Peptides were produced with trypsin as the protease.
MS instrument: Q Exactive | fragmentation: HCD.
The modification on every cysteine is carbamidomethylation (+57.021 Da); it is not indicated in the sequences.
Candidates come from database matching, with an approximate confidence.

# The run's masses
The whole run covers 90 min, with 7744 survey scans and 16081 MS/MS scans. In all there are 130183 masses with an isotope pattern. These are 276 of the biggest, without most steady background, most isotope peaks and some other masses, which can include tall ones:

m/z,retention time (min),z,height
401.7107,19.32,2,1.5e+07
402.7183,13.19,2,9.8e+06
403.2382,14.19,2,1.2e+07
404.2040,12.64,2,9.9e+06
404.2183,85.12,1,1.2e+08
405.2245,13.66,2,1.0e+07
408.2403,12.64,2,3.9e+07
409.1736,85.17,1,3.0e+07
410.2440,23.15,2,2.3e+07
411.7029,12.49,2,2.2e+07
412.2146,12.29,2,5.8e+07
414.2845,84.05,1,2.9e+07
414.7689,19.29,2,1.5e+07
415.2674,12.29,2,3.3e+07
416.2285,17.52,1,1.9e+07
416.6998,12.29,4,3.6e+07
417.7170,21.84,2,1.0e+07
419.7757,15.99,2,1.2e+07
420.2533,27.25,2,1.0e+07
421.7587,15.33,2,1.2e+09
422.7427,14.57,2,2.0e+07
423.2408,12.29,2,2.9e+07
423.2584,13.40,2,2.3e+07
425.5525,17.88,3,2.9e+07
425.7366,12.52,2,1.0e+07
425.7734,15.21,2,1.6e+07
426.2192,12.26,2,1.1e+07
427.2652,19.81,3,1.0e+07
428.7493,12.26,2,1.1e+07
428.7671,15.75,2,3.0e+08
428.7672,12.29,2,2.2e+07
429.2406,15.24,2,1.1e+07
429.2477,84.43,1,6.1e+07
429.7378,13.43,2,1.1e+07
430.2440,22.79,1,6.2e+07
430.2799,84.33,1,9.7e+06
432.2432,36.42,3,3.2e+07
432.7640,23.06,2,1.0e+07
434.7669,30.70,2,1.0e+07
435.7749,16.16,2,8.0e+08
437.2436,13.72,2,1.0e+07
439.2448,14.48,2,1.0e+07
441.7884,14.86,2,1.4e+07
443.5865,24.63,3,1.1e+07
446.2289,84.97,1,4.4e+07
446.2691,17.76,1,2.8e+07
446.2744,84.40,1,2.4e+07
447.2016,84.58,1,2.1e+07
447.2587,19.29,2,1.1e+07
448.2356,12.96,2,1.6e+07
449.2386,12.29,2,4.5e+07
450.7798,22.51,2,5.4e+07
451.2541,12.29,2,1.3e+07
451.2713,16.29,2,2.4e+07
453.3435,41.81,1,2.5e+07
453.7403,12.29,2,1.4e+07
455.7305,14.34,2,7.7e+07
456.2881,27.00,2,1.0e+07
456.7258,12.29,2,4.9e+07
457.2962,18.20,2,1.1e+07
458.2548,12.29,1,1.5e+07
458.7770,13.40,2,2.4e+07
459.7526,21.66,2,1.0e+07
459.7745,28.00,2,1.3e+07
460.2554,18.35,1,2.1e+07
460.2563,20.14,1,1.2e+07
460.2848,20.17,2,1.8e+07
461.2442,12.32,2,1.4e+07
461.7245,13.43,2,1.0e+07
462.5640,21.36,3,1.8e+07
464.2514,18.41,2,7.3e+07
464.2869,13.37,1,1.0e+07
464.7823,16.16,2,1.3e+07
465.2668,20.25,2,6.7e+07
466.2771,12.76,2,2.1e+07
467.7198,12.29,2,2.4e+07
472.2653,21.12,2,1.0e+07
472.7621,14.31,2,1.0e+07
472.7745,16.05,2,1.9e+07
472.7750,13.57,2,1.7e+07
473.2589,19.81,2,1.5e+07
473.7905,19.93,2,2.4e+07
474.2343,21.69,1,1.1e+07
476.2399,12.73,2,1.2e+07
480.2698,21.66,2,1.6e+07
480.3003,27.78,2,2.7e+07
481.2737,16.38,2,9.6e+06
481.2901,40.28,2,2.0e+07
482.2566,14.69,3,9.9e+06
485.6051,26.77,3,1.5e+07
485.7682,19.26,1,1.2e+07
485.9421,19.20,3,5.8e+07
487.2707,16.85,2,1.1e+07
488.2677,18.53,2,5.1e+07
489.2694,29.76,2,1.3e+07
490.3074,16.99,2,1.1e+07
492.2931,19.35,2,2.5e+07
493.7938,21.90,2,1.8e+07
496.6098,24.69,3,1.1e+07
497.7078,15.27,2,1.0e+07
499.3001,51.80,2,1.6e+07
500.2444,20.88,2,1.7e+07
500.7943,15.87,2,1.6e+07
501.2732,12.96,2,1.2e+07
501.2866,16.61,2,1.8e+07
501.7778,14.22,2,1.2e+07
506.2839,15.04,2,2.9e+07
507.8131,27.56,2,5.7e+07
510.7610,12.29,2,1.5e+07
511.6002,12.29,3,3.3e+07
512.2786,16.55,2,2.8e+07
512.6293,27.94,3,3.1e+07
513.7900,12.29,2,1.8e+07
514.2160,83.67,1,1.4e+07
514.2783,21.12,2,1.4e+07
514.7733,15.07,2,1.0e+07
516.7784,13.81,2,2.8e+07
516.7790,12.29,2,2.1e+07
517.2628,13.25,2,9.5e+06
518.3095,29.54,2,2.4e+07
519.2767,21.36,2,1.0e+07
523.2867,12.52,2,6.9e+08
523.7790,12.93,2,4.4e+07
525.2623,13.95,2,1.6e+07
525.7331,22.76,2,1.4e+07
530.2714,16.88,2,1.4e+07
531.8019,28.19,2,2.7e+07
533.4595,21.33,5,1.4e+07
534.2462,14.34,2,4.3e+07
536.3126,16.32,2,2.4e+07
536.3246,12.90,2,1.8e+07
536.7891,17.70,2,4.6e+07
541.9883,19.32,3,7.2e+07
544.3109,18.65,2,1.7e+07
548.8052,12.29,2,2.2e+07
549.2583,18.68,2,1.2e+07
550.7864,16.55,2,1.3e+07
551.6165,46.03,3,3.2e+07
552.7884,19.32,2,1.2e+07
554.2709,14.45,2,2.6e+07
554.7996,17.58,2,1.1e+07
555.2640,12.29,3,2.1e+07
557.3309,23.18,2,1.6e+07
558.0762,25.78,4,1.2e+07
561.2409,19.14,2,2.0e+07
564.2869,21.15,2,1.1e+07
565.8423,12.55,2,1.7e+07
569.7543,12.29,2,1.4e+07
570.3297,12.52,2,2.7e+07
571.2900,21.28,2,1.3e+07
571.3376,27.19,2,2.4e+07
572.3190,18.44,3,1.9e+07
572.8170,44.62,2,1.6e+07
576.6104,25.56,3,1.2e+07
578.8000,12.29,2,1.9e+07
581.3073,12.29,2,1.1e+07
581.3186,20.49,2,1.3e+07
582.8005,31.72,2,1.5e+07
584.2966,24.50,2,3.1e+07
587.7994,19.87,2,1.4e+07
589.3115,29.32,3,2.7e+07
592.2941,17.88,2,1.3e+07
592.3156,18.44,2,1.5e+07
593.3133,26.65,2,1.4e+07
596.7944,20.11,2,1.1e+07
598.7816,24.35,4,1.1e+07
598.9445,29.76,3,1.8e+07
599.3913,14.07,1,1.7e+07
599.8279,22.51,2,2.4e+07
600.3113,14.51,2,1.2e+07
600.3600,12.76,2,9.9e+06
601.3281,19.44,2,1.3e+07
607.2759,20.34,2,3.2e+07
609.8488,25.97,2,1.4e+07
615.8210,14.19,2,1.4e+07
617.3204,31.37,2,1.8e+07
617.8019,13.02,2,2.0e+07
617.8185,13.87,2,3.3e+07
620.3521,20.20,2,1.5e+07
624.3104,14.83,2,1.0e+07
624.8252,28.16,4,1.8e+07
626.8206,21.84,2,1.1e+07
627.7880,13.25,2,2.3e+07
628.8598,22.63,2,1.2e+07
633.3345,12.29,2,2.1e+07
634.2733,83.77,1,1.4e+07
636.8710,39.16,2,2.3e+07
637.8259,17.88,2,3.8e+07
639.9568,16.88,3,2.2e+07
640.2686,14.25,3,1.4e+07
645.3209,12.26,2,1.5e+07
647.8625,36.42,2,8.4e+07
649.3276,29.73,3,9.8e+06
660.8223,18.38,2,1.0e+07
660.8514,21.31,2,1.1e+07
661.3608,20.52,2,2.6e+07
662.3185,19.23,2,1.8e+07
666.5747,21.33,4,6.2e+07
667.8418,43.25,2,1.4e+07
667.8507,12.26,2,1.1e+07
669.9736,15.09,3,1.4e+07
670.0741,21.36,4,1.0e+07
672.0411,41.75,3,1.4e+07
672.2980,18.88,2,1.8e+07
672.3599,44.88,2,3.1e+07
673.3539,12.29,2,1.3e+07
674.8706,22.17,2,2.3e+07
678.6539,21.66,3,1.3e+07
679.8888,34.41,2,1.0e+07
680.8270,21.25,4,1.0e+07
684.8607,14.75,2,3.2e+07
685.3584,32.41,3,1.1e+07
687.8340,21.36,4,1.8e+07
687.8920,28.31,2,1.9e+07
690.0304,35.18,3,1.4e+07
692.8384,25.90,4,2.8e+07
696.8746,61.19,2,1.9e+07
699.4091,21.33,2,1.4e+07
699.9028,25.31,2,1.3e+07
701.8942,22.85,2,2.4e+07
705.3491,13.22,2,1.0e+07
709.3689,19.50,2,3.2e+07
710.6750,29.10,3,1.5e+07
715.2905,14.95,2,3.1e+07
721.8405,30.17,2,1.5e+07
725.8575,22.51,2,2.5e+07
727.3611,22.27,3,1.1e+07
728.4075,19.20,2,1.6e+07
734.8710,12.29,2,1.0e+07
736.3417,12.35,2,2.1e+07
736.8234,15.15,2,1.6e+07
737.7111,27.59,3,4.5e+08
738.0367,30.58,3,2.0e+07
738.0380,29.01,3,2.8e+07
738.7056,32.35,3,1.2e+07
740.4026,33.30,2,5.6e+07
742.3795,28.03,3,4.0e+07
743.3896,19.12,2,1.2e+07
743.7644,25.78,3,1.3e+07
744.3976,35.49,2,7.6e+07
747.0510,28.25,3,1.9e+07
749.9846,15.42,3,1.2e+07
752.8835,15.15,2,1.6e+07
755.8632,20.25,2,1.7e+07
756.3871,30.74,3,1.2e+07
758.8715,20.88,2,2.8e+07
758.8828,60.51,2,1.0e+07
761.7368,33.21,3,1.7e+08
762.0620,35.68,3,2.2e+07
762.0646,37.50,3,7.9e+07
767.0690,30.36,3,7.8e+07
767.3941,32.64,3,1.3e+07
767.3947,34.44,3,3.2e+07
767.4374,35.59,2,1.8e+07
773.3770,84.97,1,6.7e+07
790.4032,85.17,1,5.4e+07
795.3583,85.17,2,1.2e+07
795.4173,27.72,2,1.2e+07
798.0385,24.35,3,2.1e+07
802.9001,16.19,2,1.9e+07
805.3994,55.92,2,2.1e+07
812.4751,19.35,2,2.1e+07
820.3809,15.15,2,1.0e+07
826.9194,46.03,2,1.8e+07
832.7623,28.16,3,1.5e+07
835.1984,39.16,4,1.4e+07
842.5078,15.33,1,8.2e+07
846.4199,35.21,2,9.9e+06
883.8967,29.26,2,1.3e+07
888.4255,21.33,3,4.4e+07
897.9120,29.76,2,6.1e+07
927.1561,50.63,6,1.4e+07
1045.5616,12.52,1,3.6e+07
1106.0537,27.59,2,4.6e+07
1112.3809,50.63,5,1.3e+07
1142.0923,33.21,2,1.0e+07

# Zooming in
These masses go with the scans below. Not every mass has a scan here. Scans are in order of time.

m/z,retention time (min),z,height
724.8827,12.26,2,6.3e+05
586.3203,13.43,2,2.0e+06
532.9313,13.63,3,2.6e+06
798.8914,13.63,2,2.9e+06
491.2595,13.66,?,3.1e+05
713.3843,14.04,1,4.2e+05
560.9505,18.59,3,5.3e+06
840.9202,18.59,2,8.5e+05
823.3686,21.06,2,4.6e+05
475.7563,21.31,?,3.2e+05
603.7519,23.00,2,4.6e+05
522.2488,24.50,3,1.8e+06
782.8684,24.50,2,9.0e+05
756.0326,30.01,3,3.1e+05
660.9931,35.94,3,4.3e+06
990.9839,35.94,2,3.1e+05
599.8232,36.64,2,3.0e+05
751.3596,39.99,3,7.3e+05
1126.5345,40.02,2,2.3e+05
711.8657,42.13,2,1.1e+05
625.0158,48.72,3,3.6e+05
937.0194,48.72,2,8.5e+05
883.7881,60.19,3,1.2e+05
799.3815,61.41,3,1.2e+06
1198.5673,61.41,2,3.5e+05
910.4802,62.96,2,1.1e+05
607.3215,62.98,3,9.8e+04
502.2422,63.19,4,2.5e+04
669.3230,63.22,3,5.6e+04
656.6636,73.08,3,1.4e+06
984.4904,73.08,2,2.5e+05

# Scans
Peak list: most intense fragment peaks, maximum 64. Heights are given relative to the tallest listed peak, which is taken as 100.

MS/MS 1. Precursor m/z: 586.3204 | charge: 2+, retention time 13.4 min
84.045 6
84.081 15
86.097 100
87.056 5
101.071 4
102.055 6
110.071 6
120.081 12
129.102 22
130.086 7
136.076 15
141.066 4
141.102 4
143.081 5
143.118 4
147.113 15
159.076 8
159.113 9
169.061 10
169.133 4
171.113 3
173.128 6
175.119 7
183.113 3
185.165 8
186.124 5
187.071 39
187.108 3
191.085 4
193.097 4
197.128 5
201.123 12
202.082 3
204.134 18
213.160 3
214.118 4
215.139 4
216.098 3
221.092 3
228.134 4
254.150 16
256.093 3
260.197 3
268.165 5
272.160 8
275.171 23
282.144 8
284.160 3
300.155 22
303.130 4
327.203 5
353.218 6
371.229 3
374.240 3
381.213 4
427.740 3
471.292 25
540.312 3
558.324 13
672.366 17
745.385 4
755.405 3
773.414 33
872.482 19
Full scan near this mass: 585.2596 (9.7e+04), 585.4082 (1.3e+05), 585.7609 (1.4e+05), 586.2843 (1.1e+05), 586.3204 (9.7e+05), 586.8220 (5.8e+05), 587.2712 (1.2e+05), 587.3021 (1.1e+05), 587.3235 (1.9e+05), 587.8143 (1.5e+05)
Labelled peaks:
E-18 immonium	84.045
K-17 immonium	84.081
L/I immonium	86.097
N immonium	87.056
a1	102.055
y1-18	129.102
y1-17	130.086
internal GI-28	143.118
y1	147.113
a2	159.076
b2-18	169.061
internal PV-28	169.133
internal GI	171.113
internal VT-28	173.128
internal VT-18	183.113
internal IV-28	185.165
y2-18	186.124
b2	187.071
y2-17	187.108
internal PV	197.128
internal VT	201.123
internal NS	202.082
y2	204.134
internal IV	213.160
internal TN	216.098
internal VAG	228.134
internal PVA	268.165
a3	272.160
y3	275.171
b3-18	282.144
internal SPV	284.160
b3	300.155
internal TNS	303.130
internal GIVT	371.229
y4	374.240
b4-18	381.213
y9-18^2	427.740
y5	471.292
y6-18	540.312
y6	558.324
y7	672.366
y8-18	755.405
y8	773.414
y9	872.482
Shortlist:
1. EGIVTNSPVAGK (0.99)

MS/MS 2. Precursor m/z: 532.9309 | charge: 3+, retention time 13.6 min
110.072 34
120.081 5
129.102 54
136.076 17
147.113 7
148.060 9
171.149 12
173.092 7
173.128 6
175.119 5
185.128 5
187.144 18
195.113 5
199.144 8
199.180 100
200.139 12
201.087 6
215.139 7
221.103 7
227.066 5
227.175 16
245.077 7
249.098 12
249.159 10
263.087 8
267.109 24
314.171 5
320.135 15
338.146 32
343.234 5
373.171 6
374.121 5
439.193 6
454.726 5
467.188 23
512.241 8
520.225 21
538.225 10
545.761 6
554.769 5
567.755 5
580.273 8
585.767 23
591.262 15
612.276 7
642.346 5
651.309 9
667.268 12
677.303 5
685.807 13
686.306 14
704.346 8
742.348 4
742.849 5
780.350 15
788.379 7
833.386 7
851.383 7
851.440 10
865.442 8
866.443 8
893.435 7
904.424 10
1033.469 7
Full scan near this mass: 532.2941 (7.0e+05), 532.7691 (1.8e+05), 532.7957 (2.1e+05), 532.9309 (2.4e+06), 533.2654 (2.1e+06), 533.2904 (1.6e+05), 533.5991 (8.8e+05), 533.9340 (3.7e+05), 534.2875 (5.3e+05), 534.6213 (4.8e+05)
Labelled peaks:
H immonium	110.072
y1	148.060
a2	199.180
b2	227.175
y2-18	245.077
y2	263.087
internal IAE	314.171
internal AEH-18	320.135
internal AEH	338.146
internal KED	373.171
y3-18	374.121
internal AEHE	467.188
y4	520.225
y10^2	585.767
y5	591.262
y12^2	685.807
y12^2 isotope	686.306
y6	704.346
y13^2	742.348
y13^2 isotope	742.849
y7	833.386
a8	865.442
a8 isotope	866.443
b8	893.435
y8	904.424
y9	1033.469
Shortlist:
1. LIAEHEAELAKEDE (0.99)

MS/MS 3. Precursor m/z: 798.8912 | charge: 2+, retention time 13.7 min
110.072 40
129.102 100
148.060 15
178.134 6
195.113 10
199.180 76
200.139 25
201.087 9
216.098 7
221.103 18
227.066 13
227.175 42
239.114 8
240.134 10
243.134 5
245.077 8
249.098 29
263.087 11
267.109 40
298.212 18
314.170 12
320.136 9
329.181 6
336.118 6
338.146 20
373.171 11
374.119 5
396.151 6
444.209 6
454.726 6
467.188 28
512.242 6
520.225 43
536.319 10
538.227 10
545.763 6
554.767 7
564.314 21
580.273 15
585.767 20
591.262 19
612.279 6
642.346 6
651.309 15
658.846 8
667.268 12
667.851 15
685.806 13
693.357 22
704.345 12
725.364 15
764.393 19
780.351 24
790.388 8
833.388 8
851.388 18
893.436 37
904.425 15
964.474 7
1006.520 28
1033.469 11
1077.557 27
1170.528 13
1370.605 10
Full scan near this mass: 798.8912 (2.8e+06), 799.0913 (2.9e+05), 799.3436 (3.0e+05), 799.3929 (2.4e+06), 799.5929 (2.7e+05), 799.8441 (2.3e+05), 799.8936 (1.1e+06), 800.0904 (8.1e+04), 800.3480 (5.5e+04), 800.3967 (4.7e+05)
The same neutral mass as scan 2, at another charge and at about the same time. Recurring here: scan 2's y4, y5, y6, y7, y8, y9, y10^2 and y12^2.
Labelled peaks:
H immonium	110.072
y1	148.060
a2	199.180
internal AK	200.139
internal AE	201.087
b2	227.175
internal EH-28	239.114
internal EL	243.134
y2-18	245.077
internal EH-18	249.098
y2	263.087
internal EH	267.109
b3	298.212
internal IAE	314.170
internal AEH-18	320.136
internal AKE	329.181
internal AEH	338.146
internal KED	373.171
y3-18	374.119
internal EHE	396.151
internal AKED	444.209
internal AEHE	467.188
y4	520.225
a5	536.319
b5	564.314
y10^2	585.767
y5	591.262
b12-18^2	658.846
b12^2	667.851
y12^2	685.806
b6	693.357
y6	704.345
b13^2	725.364
b7	764.393
y7	833.388
b8	893.436
y8	904.425
b9	1006.520
y9	1033.469
b10	1077.557
y10	1170.528
y12	1370.605
Shortlist:
1. LIAEHEAELAKEDE (0.99)

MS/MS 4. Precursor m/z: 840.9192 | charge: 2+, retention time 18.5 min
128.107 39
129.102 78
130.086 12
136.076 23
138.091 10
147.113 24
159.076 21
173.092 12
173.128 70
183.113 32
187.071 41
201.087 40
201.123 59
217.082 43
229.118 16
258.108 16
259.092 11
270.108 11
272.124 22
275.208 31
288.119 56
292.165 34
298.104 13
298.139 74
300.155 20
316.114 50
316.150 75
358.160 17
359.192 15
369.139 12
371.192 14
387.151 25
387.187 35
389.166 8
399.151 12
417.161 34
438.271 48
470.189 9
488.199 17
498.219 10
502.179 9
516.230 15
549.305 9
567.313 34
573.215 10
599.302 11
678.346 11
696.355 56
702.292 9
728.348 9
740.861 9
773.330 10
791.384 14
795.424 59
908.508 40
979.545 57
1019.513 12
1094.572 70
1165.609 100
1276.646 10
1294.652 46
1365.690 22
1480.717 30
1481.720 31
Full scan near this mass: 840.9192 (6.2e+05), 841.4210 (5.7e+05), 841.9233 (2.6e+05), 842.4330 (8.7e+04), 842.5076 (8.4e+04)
Labelled peaks:
y1-18	129.102
y1-17	130.086
Y immonium	136.076
y1	147.113
internal DA-28	159.076
internal AE-28	173.092
a2	173.128
b2-18	183.113
internal DA	187.071
internal AE	201.087
b2	201.123
internal TD	217.082
internal VE	229.118
internal ADA	258.108
internal EE	259.092
internal TDA-18	270.108
internal AEA	272.124
y2	275.208
internal TDA	288.119
internal YK	292.165
internal DAE-18	298.104
b3-18	298.139
internal DAL	300.155
internal DAE	316.114
b3	316.150
internal VEE	358.160
a4	359.192
internal ADAL	371.192
internal DAEA	387.151
b4	387.187
internal TDAE	417.161
y3	438.271
b5-18	498.219
b5	516.230
y4-18	549.305
y4	567.313
y5-18	678.346
y5	696.355
b7	702.292
y13^2	740.861
b8	773.330
y14^2	791.384
y6	795.424
y7	908.508
y8	979.545
y9	1094.572
y10	1165.609
y11-18	1276.646
y11	1294.652
y12	1365.690
y13	1480.717
y13 isotope	1481.720
Shortlist:
1. VTDAEADALVEEYKK (0.99)

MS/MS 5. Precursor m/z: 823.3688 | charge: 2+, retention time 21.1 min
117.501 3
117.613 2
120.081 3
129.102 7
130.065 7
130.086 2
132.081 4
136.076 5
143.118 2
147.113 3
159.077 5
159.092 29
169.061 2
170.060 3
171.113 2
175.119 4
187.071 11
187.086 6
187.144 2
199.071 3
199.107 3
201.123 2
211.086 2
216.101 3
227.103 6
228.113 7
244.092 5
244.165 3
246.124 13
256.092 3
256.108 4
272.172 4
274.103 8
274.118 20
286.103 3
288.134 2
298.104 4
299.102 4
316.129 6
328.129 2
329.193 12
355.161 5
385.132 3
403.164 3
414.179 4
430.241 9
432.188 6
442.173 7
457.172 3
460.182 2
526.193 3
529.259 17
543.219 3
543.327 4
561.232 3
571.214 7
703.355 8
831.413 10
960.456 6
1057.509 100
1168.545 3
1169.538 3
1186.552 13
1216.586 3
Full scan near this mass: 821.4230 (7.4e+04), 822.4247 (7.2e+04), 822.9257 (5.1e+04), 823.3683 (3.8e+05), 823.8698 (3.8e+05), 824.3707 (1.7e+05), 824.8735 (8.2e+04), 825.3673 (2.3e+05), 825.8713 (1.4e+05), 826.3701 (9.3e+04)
Labelled peaks:
a2	159.077
W immonium	159.092
b2-18	169.061
y1	175.119
b2	187.071
internal EP-28	199.107
internal EP	227.103
internal SW-28	246.124
b3-18	256.092
internal SW-18	256.108
y2	272.172
b3	274.103
internal SW	274.118
internal WE-28	288.134
internal WE	316.129
y3	329.193
internal PEQ	355.161
internal ESW	403.164
y4	430.241
a4	432.188
b4-18	442.173
b4	460.182
y9^2	529.259
y5	543.327
b5-18	571.214
y6	703.355
y7	831.413
y8	960.456
y9	1057.509
y10-18	1168.545
y10	1186.552
Shortlist:
1. GESWEPEQCLTGPR (0.99)

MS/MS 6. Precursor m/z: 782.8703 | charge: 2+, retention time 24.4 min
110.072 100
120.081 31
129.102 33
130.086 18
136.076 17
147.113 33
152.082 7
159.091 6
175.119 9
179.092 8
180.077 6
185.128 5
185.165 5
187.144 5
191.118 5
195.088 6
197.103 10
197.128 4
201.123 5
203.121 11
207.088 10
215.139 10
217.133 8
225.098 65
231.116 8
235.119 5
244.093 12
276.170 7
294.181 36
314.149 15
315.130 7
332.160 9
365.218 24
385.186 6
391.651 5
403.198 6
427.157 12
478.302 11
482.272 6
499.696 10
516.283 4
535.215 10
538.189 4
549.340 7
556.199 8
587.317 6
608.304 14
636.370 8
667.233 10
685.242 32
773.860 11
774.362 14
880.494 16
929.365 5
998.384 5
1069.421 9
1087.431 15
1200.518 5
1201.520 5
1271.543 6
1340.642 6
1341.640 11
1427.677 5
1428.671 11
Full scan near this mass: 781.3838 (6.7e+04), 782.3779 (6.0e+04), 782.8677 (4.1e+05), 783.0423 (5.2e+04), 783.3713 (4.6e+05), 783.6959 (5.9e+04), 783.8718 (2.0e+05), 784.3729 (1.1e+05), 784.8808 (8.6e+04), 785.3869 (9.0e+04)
Labelled peaks: nothing assigned
Shortlist: not identified

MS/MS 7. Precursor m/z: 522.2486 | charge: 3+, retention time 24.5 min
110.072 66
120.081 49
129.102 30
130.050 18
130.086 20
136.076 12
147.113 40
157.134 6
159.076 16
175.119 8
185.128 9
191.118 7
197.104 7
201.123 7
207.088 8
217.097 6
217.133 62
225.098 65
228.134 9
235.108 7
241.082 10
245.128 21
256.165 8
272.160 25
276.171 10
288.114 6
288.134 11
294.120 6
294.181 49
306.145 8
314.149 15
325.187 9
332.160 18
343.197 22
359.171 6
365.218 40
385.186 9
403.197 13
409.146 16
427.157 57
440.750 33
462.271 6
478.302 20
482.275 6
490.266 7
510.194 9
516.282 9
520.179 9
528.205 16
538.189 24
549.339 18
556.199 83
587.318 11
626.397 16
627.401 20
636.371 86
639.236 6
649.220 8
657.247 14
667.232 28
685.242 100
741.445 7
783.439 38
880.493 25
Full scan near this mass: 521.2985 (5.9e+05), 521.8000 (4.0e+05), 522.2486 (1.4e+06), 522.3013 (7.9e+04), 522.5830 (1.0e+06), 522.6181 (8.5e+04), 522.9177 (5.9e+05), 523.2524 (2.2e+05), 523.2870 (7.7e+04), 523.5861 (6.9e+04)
Labelled peaks: nothing assigned
Shortlist: not identified

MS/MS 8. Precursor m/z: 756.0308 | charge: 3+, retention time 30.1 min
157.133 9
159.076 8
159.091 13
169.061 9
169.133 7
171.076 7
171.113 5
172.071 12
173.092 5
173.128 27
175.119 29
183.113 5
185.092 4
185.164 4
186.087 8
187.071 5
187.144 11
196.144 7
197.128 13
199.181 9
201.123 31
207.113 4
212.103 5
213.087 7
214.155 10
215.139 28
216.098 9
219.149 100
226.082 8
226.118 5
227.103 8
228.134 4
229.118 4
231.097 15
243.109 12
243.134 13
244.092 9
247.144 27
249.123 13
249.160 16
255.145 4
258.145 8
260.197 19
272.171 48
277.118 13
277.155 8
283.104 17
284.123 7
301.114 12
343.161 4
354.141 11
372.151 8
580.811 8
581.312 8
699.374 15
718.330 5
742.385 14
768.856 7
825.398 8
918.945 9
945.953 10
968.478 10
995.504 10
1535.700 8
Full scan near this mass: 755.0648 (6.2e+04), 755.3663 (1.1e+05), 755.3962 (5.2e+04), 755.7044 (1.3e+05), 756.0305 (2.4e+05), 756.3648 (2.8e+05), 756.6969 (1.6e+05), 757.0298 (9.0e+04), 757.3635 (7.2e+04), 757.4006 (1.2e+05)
Labelled peaks:
y3^2	187.144
a2	219.149
internal GNA	243.109
b2	247.144
y2	260.197
internal EGN-18	283.104
internal EGN	301.114
internal EGNA	372.151
y17^2	945.953
y8	968.478
y13	1535.700
Shortlist:
1. VFEGNALTAEEHYDDAMLIK (0.90)

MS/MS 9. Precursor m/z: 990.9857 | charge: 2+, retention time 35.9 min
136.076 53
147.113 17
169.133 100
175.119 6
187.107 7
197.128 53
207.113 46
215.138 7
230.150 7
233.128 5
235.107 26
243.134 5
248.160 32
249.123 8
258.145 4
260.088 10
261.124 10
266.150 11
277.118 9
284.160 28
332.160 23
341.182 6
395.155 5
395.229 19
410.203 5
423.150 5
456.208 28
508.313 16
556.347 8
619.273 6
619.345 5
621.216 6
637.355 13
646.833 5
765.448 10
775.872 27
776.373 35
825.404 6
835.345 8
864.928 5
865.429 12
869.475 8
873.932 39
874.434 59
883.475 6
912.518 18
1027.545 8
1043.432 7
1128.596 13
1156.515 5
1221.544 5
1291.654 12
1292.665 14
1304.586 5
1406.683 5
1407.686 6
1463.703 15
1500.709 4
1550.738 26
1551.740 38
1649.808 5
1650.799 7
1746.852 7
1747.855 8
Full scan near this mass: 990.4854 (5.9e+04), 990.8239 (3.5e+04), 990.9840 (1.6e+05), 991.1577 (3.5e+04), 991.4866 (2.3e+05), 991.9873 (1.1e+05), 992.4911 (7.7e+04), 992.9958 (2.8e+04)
Labelled peaks:
Y immonium	136.076
y1	147.113
internal PV-28	169.133
internal VS	187.107
internal PV	197.128
a2	207.113
internal EL-28	215.138
y2-18	230.150
internal YP-28	233.128
b2	235.107
internal EL	243.134
y2	248.160
internal FT	249.123
internal KE	258.145
internal SGD	260.088
internal YP	261.124
internal PVS-18	266.150
internal PVS	284.160
b3	332.160
internal PVSG	341.182
y3	395.229
internal SGDY	423.150
internal PVSGD	456.208
y4	508.313
internal PVSGDY	619.273
y5-18	619.345
y5	637.355
y6	765.448
y13^2	775.872
y13^2 isotope	776.373
y14^2	825.404
y15-18^2	864.928
y15^2	873.932
y15^2 isotope	874.434
y7	912.518
y8	1027.545
y9	1128.596
y10	1291.654
y10 isotope	1292.665
y11	1406.683
y11 isotope	1407.686
y12	1463.703
y13	1550.738
y13 isotope	1551.740
y14	1649.808
y14 isotope	1650.799
y15	1746.852
y15 isotope	1747.855
Shortlist:
1. AYPVSGDYTDFKELFTK (0.99)

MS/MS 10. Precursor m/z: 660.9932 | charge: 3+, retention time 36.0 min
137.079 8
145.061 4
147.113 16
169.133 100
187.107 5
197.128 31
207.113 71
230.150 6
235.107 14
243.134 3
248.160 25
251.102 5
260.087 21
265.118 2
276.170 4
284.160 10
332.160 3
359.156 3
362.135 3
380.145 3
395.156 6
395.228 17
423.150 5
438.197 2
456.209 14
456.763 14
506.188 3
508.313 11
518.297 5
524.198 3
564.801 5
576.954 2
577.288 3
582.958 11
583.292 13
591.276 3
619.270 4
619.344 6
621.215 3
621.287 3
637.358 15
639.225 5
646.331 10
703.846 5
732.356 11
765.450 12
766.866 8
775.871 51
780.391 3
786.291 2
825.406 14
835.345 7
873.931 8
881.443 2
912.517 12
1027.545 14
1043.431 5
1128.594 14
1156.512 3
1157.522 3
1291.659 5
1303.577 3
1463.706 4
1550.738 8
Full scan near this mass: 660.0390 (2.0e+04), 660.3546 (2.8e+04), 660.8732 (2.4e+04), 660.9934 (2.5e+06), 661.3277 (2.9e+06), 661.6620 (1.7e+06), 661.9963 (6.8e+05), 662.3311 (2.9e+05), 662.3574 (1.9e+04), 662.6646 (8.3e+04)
The same neutral mass as scan 9, in a different charge state and at about the same time. Shared peaks include that scan's y8, y9, y10, y12, y13, y13^2, y14^2 and y15^2.
Labelled peaks:
internal SG	145.061
y1	147.113
internal PV-28	169.133
internal VS	187.107
internal PV	197.128
a2	207.113
y2-18	230.150
b2	235.107
internal EL	243.134
y2	248.160
internal SGD	260.087
internal YT	265.118
internal FK	276.170
internal PVS	284.160
b3	332.160
internal VSGD	359.156
internal DYT-18	362.135
internal DYT	380.145
y3	395.228
internal SGDY	423.150
internal PVSGD	456.209
y7^2	456.763
y4	508.313
internal FKEL	518.297
y9^2	564.801
y15^3	582.958
y15^3 isotope	583.292
internal PVSGDY	619.270
y5-18	619.344
y5	637.358
y10^2	646.331
y11^2	703.846
y12^2	732.356
y6	765.450
y13-18^2	766.866
y13^2	775.871
y14^2	825.406
y15^2	873.931
y7	912.517
y8	1027.545
y9	1128.594
y10	1291.659
y12	1463.706
y13	1550.738
Shortlist:
1. AYPVSGDYTDFKELFTK (0.99)

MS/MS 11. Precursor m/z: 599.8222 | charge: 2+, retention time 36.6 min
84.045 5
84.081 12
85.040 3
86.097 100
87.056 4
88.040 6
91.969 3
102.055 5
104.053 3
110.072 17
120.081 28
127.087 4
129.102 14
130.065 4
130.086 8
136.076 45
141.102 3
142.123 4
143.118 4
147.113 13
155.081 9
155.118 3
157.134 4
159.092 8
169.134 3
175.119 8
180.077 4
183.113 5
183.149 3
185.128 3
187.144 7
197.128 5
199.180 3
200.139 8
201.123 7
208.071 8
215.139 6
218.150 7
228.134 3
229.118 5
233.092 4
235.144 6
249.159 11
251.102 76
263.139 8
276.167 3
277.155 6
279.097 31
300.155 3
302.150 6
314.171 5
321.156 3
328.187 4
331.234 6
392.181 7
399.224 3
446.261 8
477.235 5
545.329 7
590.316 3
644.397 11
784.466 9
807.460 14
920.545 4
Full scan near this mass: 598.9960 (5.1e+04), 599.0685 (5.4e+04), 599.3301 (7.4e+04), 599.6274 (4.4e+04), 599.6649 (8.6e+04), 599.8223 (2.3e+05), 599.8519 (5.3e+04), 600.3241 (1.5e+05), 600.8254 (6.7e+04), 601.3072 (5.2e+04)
Labelled peaks:
K-17 immonium	84.081
L/I immonium	86.097
a1	88.040
y1-18	129.102
y1-17	130.086
Y immonium	136.076
y1	147.113
internal LA-28	157.134
internal LA	185.128
y2-18	200.139
y2-17	201.123
y2	218.150
internal DL	229.118
internal YV-28	235.144
internal YI-28	249.159
a2	251.102
internal YV	263.139
internal YI	277.155
b2	279.097
internal DLA	300.155
internal VVD	314.171
internal VDL	328.187
y3	331.234
b3	392.181
internal VDLA	399.224
y4	446.261
internal YVVD	477.235
y5	545.329
y6	644.397
y7	807.460
y8	920.545
Shortlist:
1. DYIYVVDLAK (0.99)

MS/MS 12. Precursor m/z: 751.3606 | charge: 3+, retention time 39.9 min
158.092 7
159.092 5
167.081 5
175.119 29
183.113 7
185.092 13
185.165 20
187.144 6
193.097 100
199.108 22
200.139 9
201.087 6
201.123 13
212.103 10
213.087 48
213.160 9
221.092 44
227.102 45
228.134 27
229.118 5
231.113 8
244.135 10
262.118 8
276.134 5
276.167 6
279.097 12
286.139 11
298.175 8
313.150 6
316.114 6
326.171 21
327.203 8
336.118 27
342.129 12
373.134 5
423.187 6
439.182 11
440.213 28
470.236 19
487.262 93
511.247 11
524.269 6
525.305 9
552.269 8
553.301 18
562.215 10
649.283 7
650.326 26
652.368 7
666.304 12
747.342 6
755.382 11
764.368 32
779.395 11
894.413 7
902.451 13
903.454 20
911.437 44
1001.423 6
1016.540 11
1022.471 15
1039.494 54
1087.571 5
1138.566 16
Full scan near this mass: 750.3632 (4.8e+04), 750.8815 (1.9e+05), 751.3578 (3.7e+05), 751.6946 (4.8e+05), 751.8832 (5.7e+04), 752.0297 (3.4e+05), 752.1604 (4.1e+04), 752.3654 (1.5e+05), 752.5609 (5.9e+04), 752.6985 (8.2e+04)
Labelled peaks:
y1-17	158.092
y1	175.119
internal DP-28	185.092
internal LV-28	185.165
a2	193.097
internal PE-28	199.108
internal IN-28	200.139
internal DI-28	201.123
internal PN	212.103
internal DP	213.087
internal LV	213.160
b2	221.092
internal PE	227.102
internal IN	228.134
internal DI	229.118
y4^2	244.135
internal FN	262.118
internal QF	276.134
y2	276.167
internal YD	279.097
internal PNT	313.150
internal PDI	326.171
internal NLV	327.203
b3	336.118
internal DPE	342.129
internal DPEP	439.182
internal PDIN	440.213
y4-17	470.236
y4	487.262
y8-18^2	511.247
internal PEPDI	552.269
internal PDINL	553.301
b5	562.215
y5	650.326
internal PDINLV	652.368
internal PEPDIN	666.304
y6-17	747.342
y6	764.368
y7-17	894.413
y7	911.437
b9	1001.423
y8-17	1022.471
y8	1039.494
y9	1138.566
Shortlist:
1. GYDPEPDINLVQFNYPNTR (0.99)

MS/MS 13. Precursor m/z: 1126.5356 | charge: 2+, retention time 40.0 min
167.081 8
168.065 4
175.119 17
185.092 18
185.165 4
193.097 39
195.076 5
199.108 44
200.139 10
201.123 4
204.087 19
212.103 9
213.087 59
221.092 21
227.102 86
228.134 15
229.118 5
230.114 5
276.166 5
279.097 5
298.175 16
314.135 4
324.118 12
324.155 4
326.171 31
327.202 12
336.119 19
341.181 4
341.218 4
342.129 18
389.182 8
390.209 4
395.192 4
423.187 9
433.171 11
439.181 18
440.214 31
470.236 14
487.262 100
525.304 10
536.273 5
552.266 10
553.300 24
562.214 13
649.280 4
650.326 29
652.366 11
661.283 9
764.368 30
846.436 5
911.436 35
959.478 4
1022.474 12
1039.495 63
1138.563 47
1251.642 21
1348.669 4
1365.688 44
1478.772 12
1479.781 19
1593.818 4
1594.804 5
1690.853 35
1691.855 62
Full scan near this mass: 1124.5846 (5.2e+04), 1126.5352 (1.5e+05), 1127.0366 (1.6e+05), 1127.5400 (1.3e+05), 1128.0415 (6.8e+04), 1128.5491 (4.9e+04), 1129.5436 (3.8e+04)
Same neutral mass as scan 12, at another charge and at about the same time. The peaks in common include scan 12's y1, y2, y4, y5, y6, y7, y8 and y9.
Labelled peaks:
y1	175.119
internal DP-28	185.092
a2	193.097
internal PE-28	199.108
internal IN-28	200.139
internal DI-28	201.123
internal PN	212.103
internal DP	213.087
b2	221.092
internal PE	227.102
internal IN	228.134
internal DI	229.118
y2	276.166
internal YD	279.097
internal DPE-18	324.118
internal PEP	324.155
internal PDI	326.171
internal NLV	327.202
b3	336.119
internal INL	341.218
internal DPE	342.129
y3	390.209
b4	433.171
internal DPEP	439.181
internal PDIN	440.214
y4-17	470.236
y4	487.262
internal PEPDI	552.266
internal PDINL	553.300
b5	562.214
y5	650.326
internal PDINLV	652.366
y6	764.368
y7	911.436
y8-17	1022.474
y8	1039.495
y9	1138.563
y10	1251.642
y11-17	1348.669
y11	1365.688
y12	1478.772
y12 isotope	1479.781
y14	1690.853
y14 isotope	1691.855
Shortlist:
1. GYDPEPDINLVQFNYPNTR (0.99)

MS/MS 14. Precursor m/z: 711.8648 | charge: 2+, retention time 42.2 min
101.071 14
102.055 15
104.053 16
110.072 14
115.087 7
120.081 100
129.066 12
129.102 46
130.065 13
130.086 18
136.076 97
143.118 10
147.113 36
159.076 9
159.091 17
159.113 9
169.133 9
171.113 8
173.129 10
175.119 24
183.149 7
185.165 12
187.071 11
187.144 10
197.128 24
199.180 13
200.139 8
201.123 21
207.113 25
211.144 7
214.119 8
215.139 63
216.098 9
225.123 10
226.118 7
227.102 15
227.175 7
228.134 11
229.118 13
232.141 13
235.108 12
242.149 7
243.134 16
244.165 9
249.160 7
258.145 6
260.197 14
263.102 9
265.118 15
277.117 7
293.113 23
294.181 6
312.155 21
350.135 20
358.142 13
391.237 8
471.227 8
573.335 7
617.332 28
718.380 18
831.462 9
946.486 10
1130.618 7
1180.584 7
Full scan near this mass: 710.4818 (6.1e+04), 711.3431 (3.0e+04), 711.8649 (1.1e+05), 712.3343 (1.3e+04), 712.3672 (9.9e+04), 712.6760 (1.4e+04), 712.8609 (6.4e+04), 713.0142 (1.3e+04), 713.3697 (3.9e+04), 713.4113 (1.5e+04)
Labelled peaks:
a1	102.055
M immonium	104.053
F immonium	120.081
y1-18	129.102
y1-17	130.086
y1	147.113
a2	215.139
b2-18	225.123
b2	243.134
y2	260.197
b3-18	312.155
internal SFD	350.135
internal PEM	358.142
y3	391.237
internal PEML	471.227
y5	617.332
y6	718.380
y7	831.462
y8	946.486
y10	1180.584
Shortlist:
1. EISFDITPEMLK (0.99)

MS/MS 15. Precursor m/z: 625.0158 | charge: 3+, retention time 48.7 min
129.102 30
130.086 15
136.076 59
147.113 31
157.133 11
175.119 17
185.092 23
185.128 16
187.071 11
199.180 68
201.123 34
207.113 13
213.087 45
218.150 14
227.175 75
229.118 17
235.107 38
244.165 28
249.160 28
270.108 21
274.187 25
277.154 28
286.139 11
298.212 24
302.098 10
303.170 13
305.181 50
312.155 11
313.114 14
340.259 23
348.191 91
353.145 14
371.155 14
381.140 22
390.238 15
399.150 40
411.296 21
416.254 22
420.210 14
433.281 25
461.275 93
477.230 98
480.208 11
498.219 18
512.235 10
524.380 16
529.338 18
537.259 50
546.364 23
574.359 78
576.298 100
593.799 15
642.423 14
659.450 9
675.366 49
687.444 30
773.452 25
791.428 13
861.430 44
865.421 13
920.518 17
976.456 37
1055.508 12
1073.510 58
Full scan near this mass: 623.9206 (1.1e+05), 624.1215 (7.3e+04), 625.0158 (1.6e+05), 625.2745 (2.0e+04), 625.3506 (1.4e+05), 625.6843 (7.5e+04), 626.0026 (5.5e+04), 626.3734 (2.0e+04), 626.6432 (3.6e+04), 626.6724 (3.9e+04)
Labelled peaks:
y1-18	129.102
y1-17	130.086
Y immonium	136.076
y1	147.113
internal AI-28	157.133
internal PD-28	185.092
internal AI	185.128
internal GE	187.071
a2	199.180
y2-17	201.123
internal YA-28	207.113
internal PD	213.087
y2	218.150
b2	227.175
internal EV	229.118
internal YA	235.107
internal IY-28	249.160
internal PDG	270.108
internal IY	277.154
internal GEV	286.139
internal AIL	298.212
internal DGE	302.098
y3	305.181
b3	340.259
internal IYA	348.191
internal LIY	390.238
internal PDGE	399.150
y4	420.210
internal LIYA	461.275
y5	477.230
internal PDGEV	498.219
y11^2	537.259
a5	546.364
b5	574.359
y6	576.298
y12^2	593.799
a6	659.450
y7	675.366
b6	687.444
y9	861.430
y10	976.456
y11-18	1055.508
y11	1073.510
Shortlist:
1. LLIYAILPDGEVVGDSAK (0.99)

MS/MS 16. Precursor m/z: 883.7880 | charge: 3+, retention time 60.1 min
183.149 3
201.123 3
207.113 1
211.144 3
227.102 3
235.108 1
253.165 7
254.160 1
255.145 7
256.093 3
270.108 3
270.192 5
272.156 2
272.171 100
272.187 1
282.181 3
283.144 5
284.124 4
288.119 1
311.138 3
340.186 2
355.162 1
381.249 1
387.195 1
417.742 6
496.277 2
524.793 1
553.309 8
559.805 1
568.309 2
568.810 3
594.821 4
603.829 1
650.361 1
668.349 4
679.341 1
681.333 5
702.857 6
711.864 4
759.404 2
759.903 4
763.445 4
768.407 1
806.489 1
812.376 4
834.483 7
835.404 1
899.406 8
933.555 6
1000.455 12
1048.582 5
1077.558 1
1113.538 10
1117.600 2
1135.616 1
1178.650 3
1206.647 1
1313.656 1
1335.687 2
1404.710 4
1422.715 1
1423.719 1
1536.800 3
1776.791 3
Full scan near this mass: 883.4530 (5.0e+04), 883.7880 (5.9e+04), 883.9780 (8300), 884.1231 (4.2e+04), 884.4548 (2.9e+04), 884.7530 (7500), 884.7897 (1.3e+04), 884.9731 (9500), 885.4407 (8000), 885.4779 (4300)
Labelled peaks:
internal PL-28	183.149
internal SL	201.123
internal PL	211.144
internal EP	227.102
b2-17	253.165
y2-18	254.160
y2-17	255.145
internal SAE-18	270.108
b2	270.192
y2	272.171
internal PLA	282.181
internal PGE	284.124
internal SAE	288.119
internal EPL	340.186
internal PLAV	381.249
y3	387.195
b8^2	417.742
internal PLAVD	496.277
b10^2	524.793
b5	553.309
b11^2	568.309
b11^2 isotope	568.810
b12-18^2	594.821
b12^2	603.829
b6	650.361
b13^2	668.349
y5	681.333
b14-18^2	702.857
b14^2	711.864
b15-18^2	759.404
b15-18^2 isotope	759.903
b7	763.445
b15^2	768.407
a8	806.489
y6	812.376
b8	834.483
y7	899.406
b9	933.555
y8	1000.455
b10	1048.582
y9	1113.538
b11-18	1117.600
b11	1135.616
a12	1178.650
b12	1206.647
y11	1313.656
b13	1335.687
b14-18	1404.710
b14	1422.715
b14 isotope	1423.719
Shortlist:
1. IRPGEPLAVDSAESLITSMFFDPR selected as M+1 (0.99)

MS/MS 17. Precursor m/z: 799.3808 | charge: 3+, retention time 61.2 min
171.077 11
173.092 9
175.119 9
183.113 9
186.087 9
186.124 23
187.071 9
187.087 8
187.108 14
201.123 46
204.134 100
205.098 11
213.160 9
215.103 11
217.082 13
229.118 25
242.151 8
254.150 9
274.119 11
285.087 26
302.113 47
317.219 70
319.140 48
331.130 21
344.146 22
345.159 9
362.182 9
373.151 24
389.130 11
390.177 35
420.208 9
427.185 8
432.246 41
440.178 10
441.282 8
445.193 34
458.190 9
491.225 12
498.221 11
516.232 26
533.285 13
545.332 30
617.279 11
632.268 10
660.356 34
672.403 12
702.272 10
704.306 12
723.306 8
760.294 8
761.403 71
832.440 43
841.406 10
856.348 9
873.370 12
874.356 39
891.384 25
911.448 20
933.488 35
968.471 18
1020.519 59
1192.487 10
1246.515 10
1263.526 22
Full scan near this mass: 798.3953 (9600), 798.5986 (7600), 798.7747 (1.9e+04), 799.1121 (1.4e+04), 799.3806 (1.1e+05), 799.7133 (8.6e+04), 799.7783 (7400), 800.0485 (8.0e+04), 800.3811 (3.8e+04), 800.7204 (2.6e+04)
Labelled peaks:
internal AT	173.092
internal LS-18	183.113
internal NA	186.087
y2-18	186.124
internal DA	187.071
b2-18	187.087
y2-17	187.108
internal LS	201.123
y2	204.134
b2	205.098
internal TD	217.082
internal DL	229.118
b3-17	302.113
y3	317.219
b3	319.140
internal DDL	344.146
a4	362.182
b4-17	373.151
internal TGDD	389.130
b4	390.177
y4	432.246
internal TDLD	445.193
b5	491.225
y5	545.332
y6	660.356
b8-18	760.294
y7	761.403
y8	832.440
b9-18	873.370
b9-17	874.356
b9	891.384
y9	933.488
y10	1020.519
b11	1192.487
b12	1263.526
Shortlist:
1. FGNATGDDLWDALSTATDLDIGK (0.99)

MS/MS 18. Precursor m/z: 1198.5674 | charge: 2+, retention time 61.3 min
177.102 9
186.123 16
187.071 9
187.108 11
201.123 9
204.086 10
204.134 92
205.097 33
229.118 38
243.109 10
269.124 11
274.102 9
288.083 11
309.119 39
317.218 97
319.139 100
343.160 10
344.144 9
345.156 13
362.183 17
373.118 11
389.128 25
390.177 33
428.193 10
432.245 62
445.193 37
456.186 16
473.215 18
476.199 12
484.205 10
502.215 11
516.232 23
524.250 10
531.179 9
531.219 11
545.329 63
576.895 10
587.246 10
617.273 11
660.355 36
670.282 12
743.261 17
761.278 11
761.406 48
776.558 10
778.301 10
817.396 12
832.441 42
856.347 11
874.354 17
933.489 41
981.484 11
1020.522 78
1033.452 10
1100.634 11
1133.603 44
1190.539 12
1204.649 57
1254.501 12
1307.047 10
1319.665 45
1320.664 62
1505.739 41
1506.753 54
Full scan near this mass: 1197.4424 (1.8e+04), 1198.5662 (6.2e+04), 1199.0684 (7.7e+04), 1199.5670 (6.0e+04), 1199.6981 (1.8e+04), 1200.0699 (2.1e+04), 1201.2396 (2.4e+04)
The same neutral mass as scan 17, in a different charge state and at about the same time. Recurring here: scan 17's y3, y4, y5, y6, y7, y8, y9 and y10.
Labelled peaks:
a2	177.102
y2-18	186.123
internal DA	187.071
y2-17	187.108
internal LS	201.123
y2	204.134
b2	205.097
internal DL	229.118
internal GNA	243.109
internal TGD	274.102
internal GDD	288.083
y3	317.218
b3	319.139
internal DDL	344.144
a4	362.183
internal TGDD	389.128
b4	390.177
y4	432.245
internal TDLD	445.193
b5-18	473.215
b6-17	531.219
y5	545.329
y6	660.355
b8-17	761.278
y7	761.406
b8	778.301
y8	832.441
b9-17	874.354
y9	933.489
y10	1020.522
y11	1133.603
y12	1204.649
y13	1319.665
y13 isotope	1320.664
y14	1505.739
y14 isotope	1506.753
Shortlist:
1. FGNATGDDLWDALSTATDLDIGK (0.99)

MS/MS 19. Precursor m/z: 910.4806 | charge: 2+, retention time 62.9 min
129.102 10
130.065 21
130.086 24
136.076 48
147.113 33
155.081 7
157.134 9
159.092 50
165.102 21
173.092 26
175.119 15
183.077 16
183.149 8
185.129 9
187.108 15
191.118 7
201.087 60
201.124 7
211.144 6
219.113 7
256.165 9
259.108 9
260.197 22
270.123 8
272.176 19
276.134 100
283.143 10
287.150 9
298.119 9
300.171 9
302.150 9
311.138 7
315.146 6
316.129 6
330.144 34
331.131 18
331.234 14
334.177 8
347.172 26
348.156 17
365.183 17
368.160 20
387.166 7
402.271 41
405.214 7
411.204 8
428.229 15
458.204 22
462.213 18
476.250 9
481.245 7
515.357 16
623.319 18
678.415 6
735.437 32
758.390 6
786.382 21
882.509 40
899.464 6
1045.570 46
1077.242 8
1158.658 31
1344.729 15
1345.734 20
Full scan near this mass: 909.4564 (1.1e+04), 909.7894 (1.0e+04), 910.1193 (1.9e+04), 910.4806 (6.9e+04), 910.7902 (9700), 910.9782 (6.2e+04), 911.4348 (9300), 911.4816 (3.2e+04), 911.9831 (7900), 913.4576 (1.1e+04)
Labelled peaks:
y1-18	129.102
y1-17	130.086
Y immonium	136.076
y1	147.113
internal LA-28	157.134
W immonium	159.092
a2	173.092
b2-18	183.077
internal LA	185.129
internal AF-28	191.118
b2	201.087
internal AF	219.113
internal LAA	256.165
y2	260.197
internal WL-28	272.176
internal FQ	276.134
internal YF-28	283.143
internal QW-28	287.150
internal WL	300.171
internal YF	311.138
internal QW	315.146
b3-18	330.144
y3	331.234
internal GYL	334.177
internal AFQ	347.172
b3	348.156
internal YFG	368.160
y4	402.271
internal GYLA	405.214
internal QWL	428.229
b4-18	458.204
internal FQW	462.213
internal LYFG	481.245
y5	515.357
y6	678.415
y7	735.437
y8	882.509
y9	1045.570
y10	1158.658
y11	1344.729
y11 isotope	1345.734
Shortlist:
1. EAFQWLYFGYLAAIK (0.99)

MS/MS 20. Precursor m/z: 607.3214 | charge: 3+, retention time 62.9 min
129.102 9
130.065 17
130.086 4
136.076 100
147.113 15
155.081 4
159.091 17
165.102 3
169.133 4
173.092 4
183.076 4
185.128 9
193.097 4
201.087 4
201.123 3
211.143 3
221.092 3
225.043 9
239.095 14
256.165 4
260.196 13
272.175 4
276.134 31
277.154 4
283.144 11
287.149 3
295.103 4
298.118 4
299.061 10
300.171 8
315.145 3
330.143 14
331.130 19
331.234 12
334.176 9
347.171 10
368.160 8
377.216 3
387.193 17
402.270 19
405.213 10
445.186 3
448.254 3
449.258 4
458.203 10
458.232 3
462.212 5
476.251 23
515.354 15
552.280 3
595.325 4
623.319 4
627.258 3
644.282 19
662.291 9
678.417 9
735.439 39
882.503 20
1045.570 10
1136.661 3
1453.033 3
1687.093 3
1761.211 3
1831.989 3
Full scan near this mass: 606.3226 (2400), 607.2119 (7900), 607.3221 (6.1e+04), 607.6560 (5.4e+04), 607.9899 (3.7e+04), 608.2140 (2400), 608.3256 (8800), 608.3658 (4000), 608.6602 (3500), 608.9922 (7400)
Same neutral mass as scan 19, in a different charge state and at about the same time. Shared peaks include scan 19's y2, y3, y4, y5, y6, y7, y8 and y9.
Labelled peaks:
y1-18	129.102
y1-17	130.086
Y immonium	136.076
y1	147.113
W immonium	159.091
a2	173.092
b2-18	183.076
internal LA	185.128
internal GY-28	193.097
b2	201.087
internal GY	221.092
internal LAA	256.165
y2	260.196
internal WL-28	272.175
internal FQ	276.134
internal LY	277.154
internal QW-28	287.149
internal WL	300.171
internal QW	315.145
b3-18	330.143
y3	331.234
internal GYL	334.176
internal AFQ	347.171
internal YFG	368.160
y4	402.270
internal GYLA	405.213
b4-18	458.203
internal FQW	462.212
y5	515.354
b5-18	644.282
b5	662.291
y6	678.417
y7	735.439
y8	882.503
y9	1045.570
Shortlist:
1. EAFQWLYFGYLAAIK (0.99)

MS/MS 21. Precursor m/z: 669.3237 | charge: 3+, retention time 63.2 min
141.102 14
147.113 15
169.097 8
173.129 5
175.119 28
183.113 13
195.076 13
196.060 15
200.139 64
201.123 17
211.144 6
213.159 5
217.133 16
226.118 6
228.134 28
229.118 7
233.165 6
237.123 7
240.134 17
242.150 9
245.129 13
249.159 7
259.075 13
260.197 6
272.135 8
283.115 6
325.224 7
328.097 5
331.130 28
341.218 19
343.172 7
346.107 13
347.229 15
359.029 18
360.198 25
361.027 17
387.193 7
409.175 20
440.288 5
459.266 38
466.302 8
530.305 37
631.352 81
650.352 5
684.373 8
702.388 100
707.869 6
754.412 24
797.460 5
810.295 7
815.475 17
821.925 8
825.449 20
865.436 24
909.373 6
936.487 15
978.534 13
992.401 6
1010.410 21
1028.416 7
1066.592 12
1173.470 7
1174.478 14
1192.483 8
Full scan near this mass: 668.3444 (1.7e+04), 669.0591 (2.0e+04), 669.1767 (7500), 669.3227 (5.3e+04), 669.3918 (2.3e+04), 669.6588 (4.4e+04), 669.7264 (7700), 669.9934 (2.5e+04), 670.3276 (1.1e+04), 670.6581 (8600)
Labelled peaks:
internal SL-28	173.129
y1	175.119
internal SL-18	183.113
internal SL	201.123
internal LD	229.118
internal AVA	242.150
b2-18	259.075
y2-17	272.135
y3-17	343.172
b3-18	346.107
y3	360.198
y4	459.266
y5	530.305
y6	631.352
y7-18	684.373
y7	702.388
y13^2	707.869
y8-18	797.460
b7-18	810.295
y8	815.475
y15^2	821.925
y16^2	865.436
y9	978.534
b9-18	1010.410
b9	1028.416
b10-18	1173.470
Shortlist:
1. EM[+15.9949]SLDDVVTYIATAVANR and a sodium ion in place of a proton (+21.982 Da), position not fixed by the fragments (0.90)

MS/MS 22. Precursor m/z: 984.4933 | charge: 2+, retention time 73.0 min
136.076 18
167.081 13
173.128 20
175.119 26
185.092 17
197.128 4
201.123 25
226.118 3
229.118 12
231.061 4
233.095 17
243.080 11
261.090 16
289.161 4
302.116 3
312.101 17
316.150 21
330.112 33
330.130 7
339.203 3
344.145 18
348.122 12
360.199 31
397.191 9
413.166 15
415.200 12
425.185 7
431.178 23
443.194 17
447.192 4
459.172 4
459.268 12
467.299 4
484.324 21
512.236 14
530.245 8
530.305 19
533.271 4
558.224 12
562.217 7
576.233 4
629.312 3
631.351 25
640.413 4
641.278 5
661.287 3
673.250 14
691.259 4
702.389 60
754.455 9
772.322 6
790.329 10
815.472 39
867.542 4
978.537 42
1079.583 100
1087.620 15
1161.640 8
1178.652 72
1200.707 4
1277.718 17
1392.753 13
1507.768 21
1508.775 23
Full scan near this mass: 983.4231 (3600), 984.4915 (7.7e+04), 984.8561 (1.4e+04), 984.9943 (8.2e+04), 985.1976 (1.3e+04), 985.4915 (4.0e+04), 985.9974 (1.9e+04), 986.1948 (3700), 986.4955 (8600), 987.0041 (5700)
Relative to scan 21, the neutral mass is about 37.98 Da lighter. Shared peaks include scan 21's y1, y3, y4, y5, y6, y7, y8 and y9.
Labelled peaks:
Y immonium	136.076
internal SL-28	173.128
y1	175.119
internal SL	201.123
internal LD	229.118
internal DD	231.061
a2	233.095
b2-18	243.080
b2	261.090
y2	289.161
internal SLD	316.150
b3-18	330.112
internal DDV	330.130
internal LDD	344.145
b3	348.122
y3	360.199
internal SLDD	431.178
b4-18	443.194
internal MSLD	447.192
y4	459.268
y5	530.305
b5-18	558.224
b5	576.233
y6	631.351
b6-18	673.250
b6	691.259
y7	702.389
b7-18	772.322
b7	790.329
y8	815.472
y9	978.537
y10	1079.583
y11	1178.652
y12	1277.718
y13	1392.753
y14	1507.768
y14 isotope	1508.775
Shortlist:
1. EMSLDDVVTYIATAVANR (0.99)

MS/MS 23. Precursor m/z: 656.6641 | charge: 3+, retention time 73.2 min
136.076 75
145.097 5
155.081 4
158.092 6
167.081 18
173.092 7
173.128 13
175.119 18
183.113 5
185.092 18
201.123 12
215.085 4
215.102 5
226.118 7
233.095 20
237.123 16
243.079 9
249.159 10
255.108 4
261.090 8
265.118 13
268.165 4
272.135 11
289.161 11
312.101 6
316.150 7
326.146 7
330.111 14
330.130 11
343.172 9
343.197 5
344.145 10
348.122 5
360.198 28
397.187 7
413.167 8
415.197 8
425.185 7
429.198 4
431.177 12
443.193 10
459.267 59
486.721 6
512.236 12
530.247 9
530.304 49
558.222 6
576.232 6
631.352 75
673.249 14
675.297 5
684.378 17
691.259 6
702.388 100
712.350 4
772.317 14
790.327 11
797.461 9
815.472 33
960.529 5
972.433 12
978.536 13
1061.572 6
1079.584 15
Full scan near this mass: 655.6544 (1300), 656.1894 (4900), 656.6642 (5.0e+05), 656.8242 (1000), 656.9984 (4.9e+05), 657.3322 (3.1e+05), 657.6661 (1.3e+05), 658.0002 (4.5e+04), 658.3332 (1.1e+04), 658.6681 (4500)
The same neutral mass as scan 22, in a different charge state and at about the same time. The peaks in common include scan 22's y3, y4, y5, y6, y7, y8, y9 and y10.
Labelled peaks:
Y immonium	136.076
internal AT-28	145.097
internal AT-18	155.081
y1-17	158.092
internal AT	173.092
internal SL-28	173.128
y1	175.119
internal SL-18	183.113
internal SL	201.123
internal DV	215.102
a2	233.095
internal TY-28	237.123
b2-18	243.079
b2	261.090
internal TY	265.118
y2-17	272.135
y2	289.161
internal SLD	316.150
b3-18	330.111
internal DDV	330.130
y3-17	343.172
internal ATAV	343.197
internal LDD	344.145
b3	348.122
y3	360.198
internal DDVV	429.198
internal SLDD	431.177
b4-18	443.193
y4	459.267
y5	530.304
b5-18	558.222
b5	576.232
y6	631.352
b6-18	673.249
y7-18	684.378
b6	691.259
y7	702.388
b7-18	772.317
b7	790.327
y8-18	797.461
y8	815.472
y9-18	960.529
b9-18	972.433
y9	978.536
y10-18	1061.572
y10	1079.584
Shortlist:
1. EMSLDDVVTYIATAVANR (0.99)

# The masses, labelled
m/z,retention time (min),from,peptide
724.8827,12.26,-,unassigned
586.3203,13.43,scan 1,EGIVTNSPVAGK
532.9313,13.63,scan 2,LIAEHEAELAKEDE
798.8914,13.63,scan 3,LIAEHEAELAKEDE
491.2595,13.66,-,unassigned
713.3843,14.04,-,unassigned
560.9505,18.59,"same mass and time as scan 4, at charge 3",VTDAEADALVEEYKK
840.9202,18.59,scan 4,VTDAEADALVEEYKK
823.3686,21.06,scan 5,GESWEPEQCLTGPR
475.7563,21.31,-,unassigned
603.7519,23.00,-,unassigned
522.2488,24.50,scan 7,unassigned
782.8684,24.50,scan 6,unassigned
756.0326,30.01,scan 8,VFEGNALTAEEHYDDAMLIK
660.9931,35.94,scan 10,AYPVSGDYTDFKELFTK
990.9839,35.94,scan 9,AYPVSGDYTDFKELFTK
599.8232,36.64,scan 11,DYIYVVDLAK
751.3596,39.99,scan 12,GYDPEPDINLVQFNYPNTR
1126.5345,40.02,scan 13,GYDPEPDINLVQFNYPNTR
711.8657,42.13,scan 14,EISFDITPEMLK
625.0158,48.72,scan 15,LLIYAILPDGEVVGDSAK
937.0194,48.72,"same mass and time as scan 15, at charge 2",LLIYAILPDGEVVGDSAK
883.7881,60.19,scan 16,IRPGEPLAVDSAESLITSMFFDPR selected as M+1
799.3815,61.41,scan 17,FGNATGDDLWDALSTATDLDIGK
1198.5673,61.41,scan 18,FGNATGDDLWDALSTATDLDIGK
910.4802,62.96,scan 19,EAFQWLYFGYLAAIK
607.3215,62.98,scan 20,EAFQWLYFGYLAAIK
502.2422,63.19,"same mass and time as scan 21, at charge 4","EM[+15.9949]SLDDVVTYIATAVANR, carrying a sodium ion in place of a proton (+21.982 Da) at an undetermined site"
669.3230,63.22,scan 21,"EM[+15.9949]SLDDVVTYIATAVANR and a sodium ion in place of a proton (+21.982 Da), position not fixed by the fragments"
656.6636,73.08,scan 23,EMSLDDVVTYIATAVANR
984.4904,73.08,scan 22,EMSLDDVVTYIATAVANR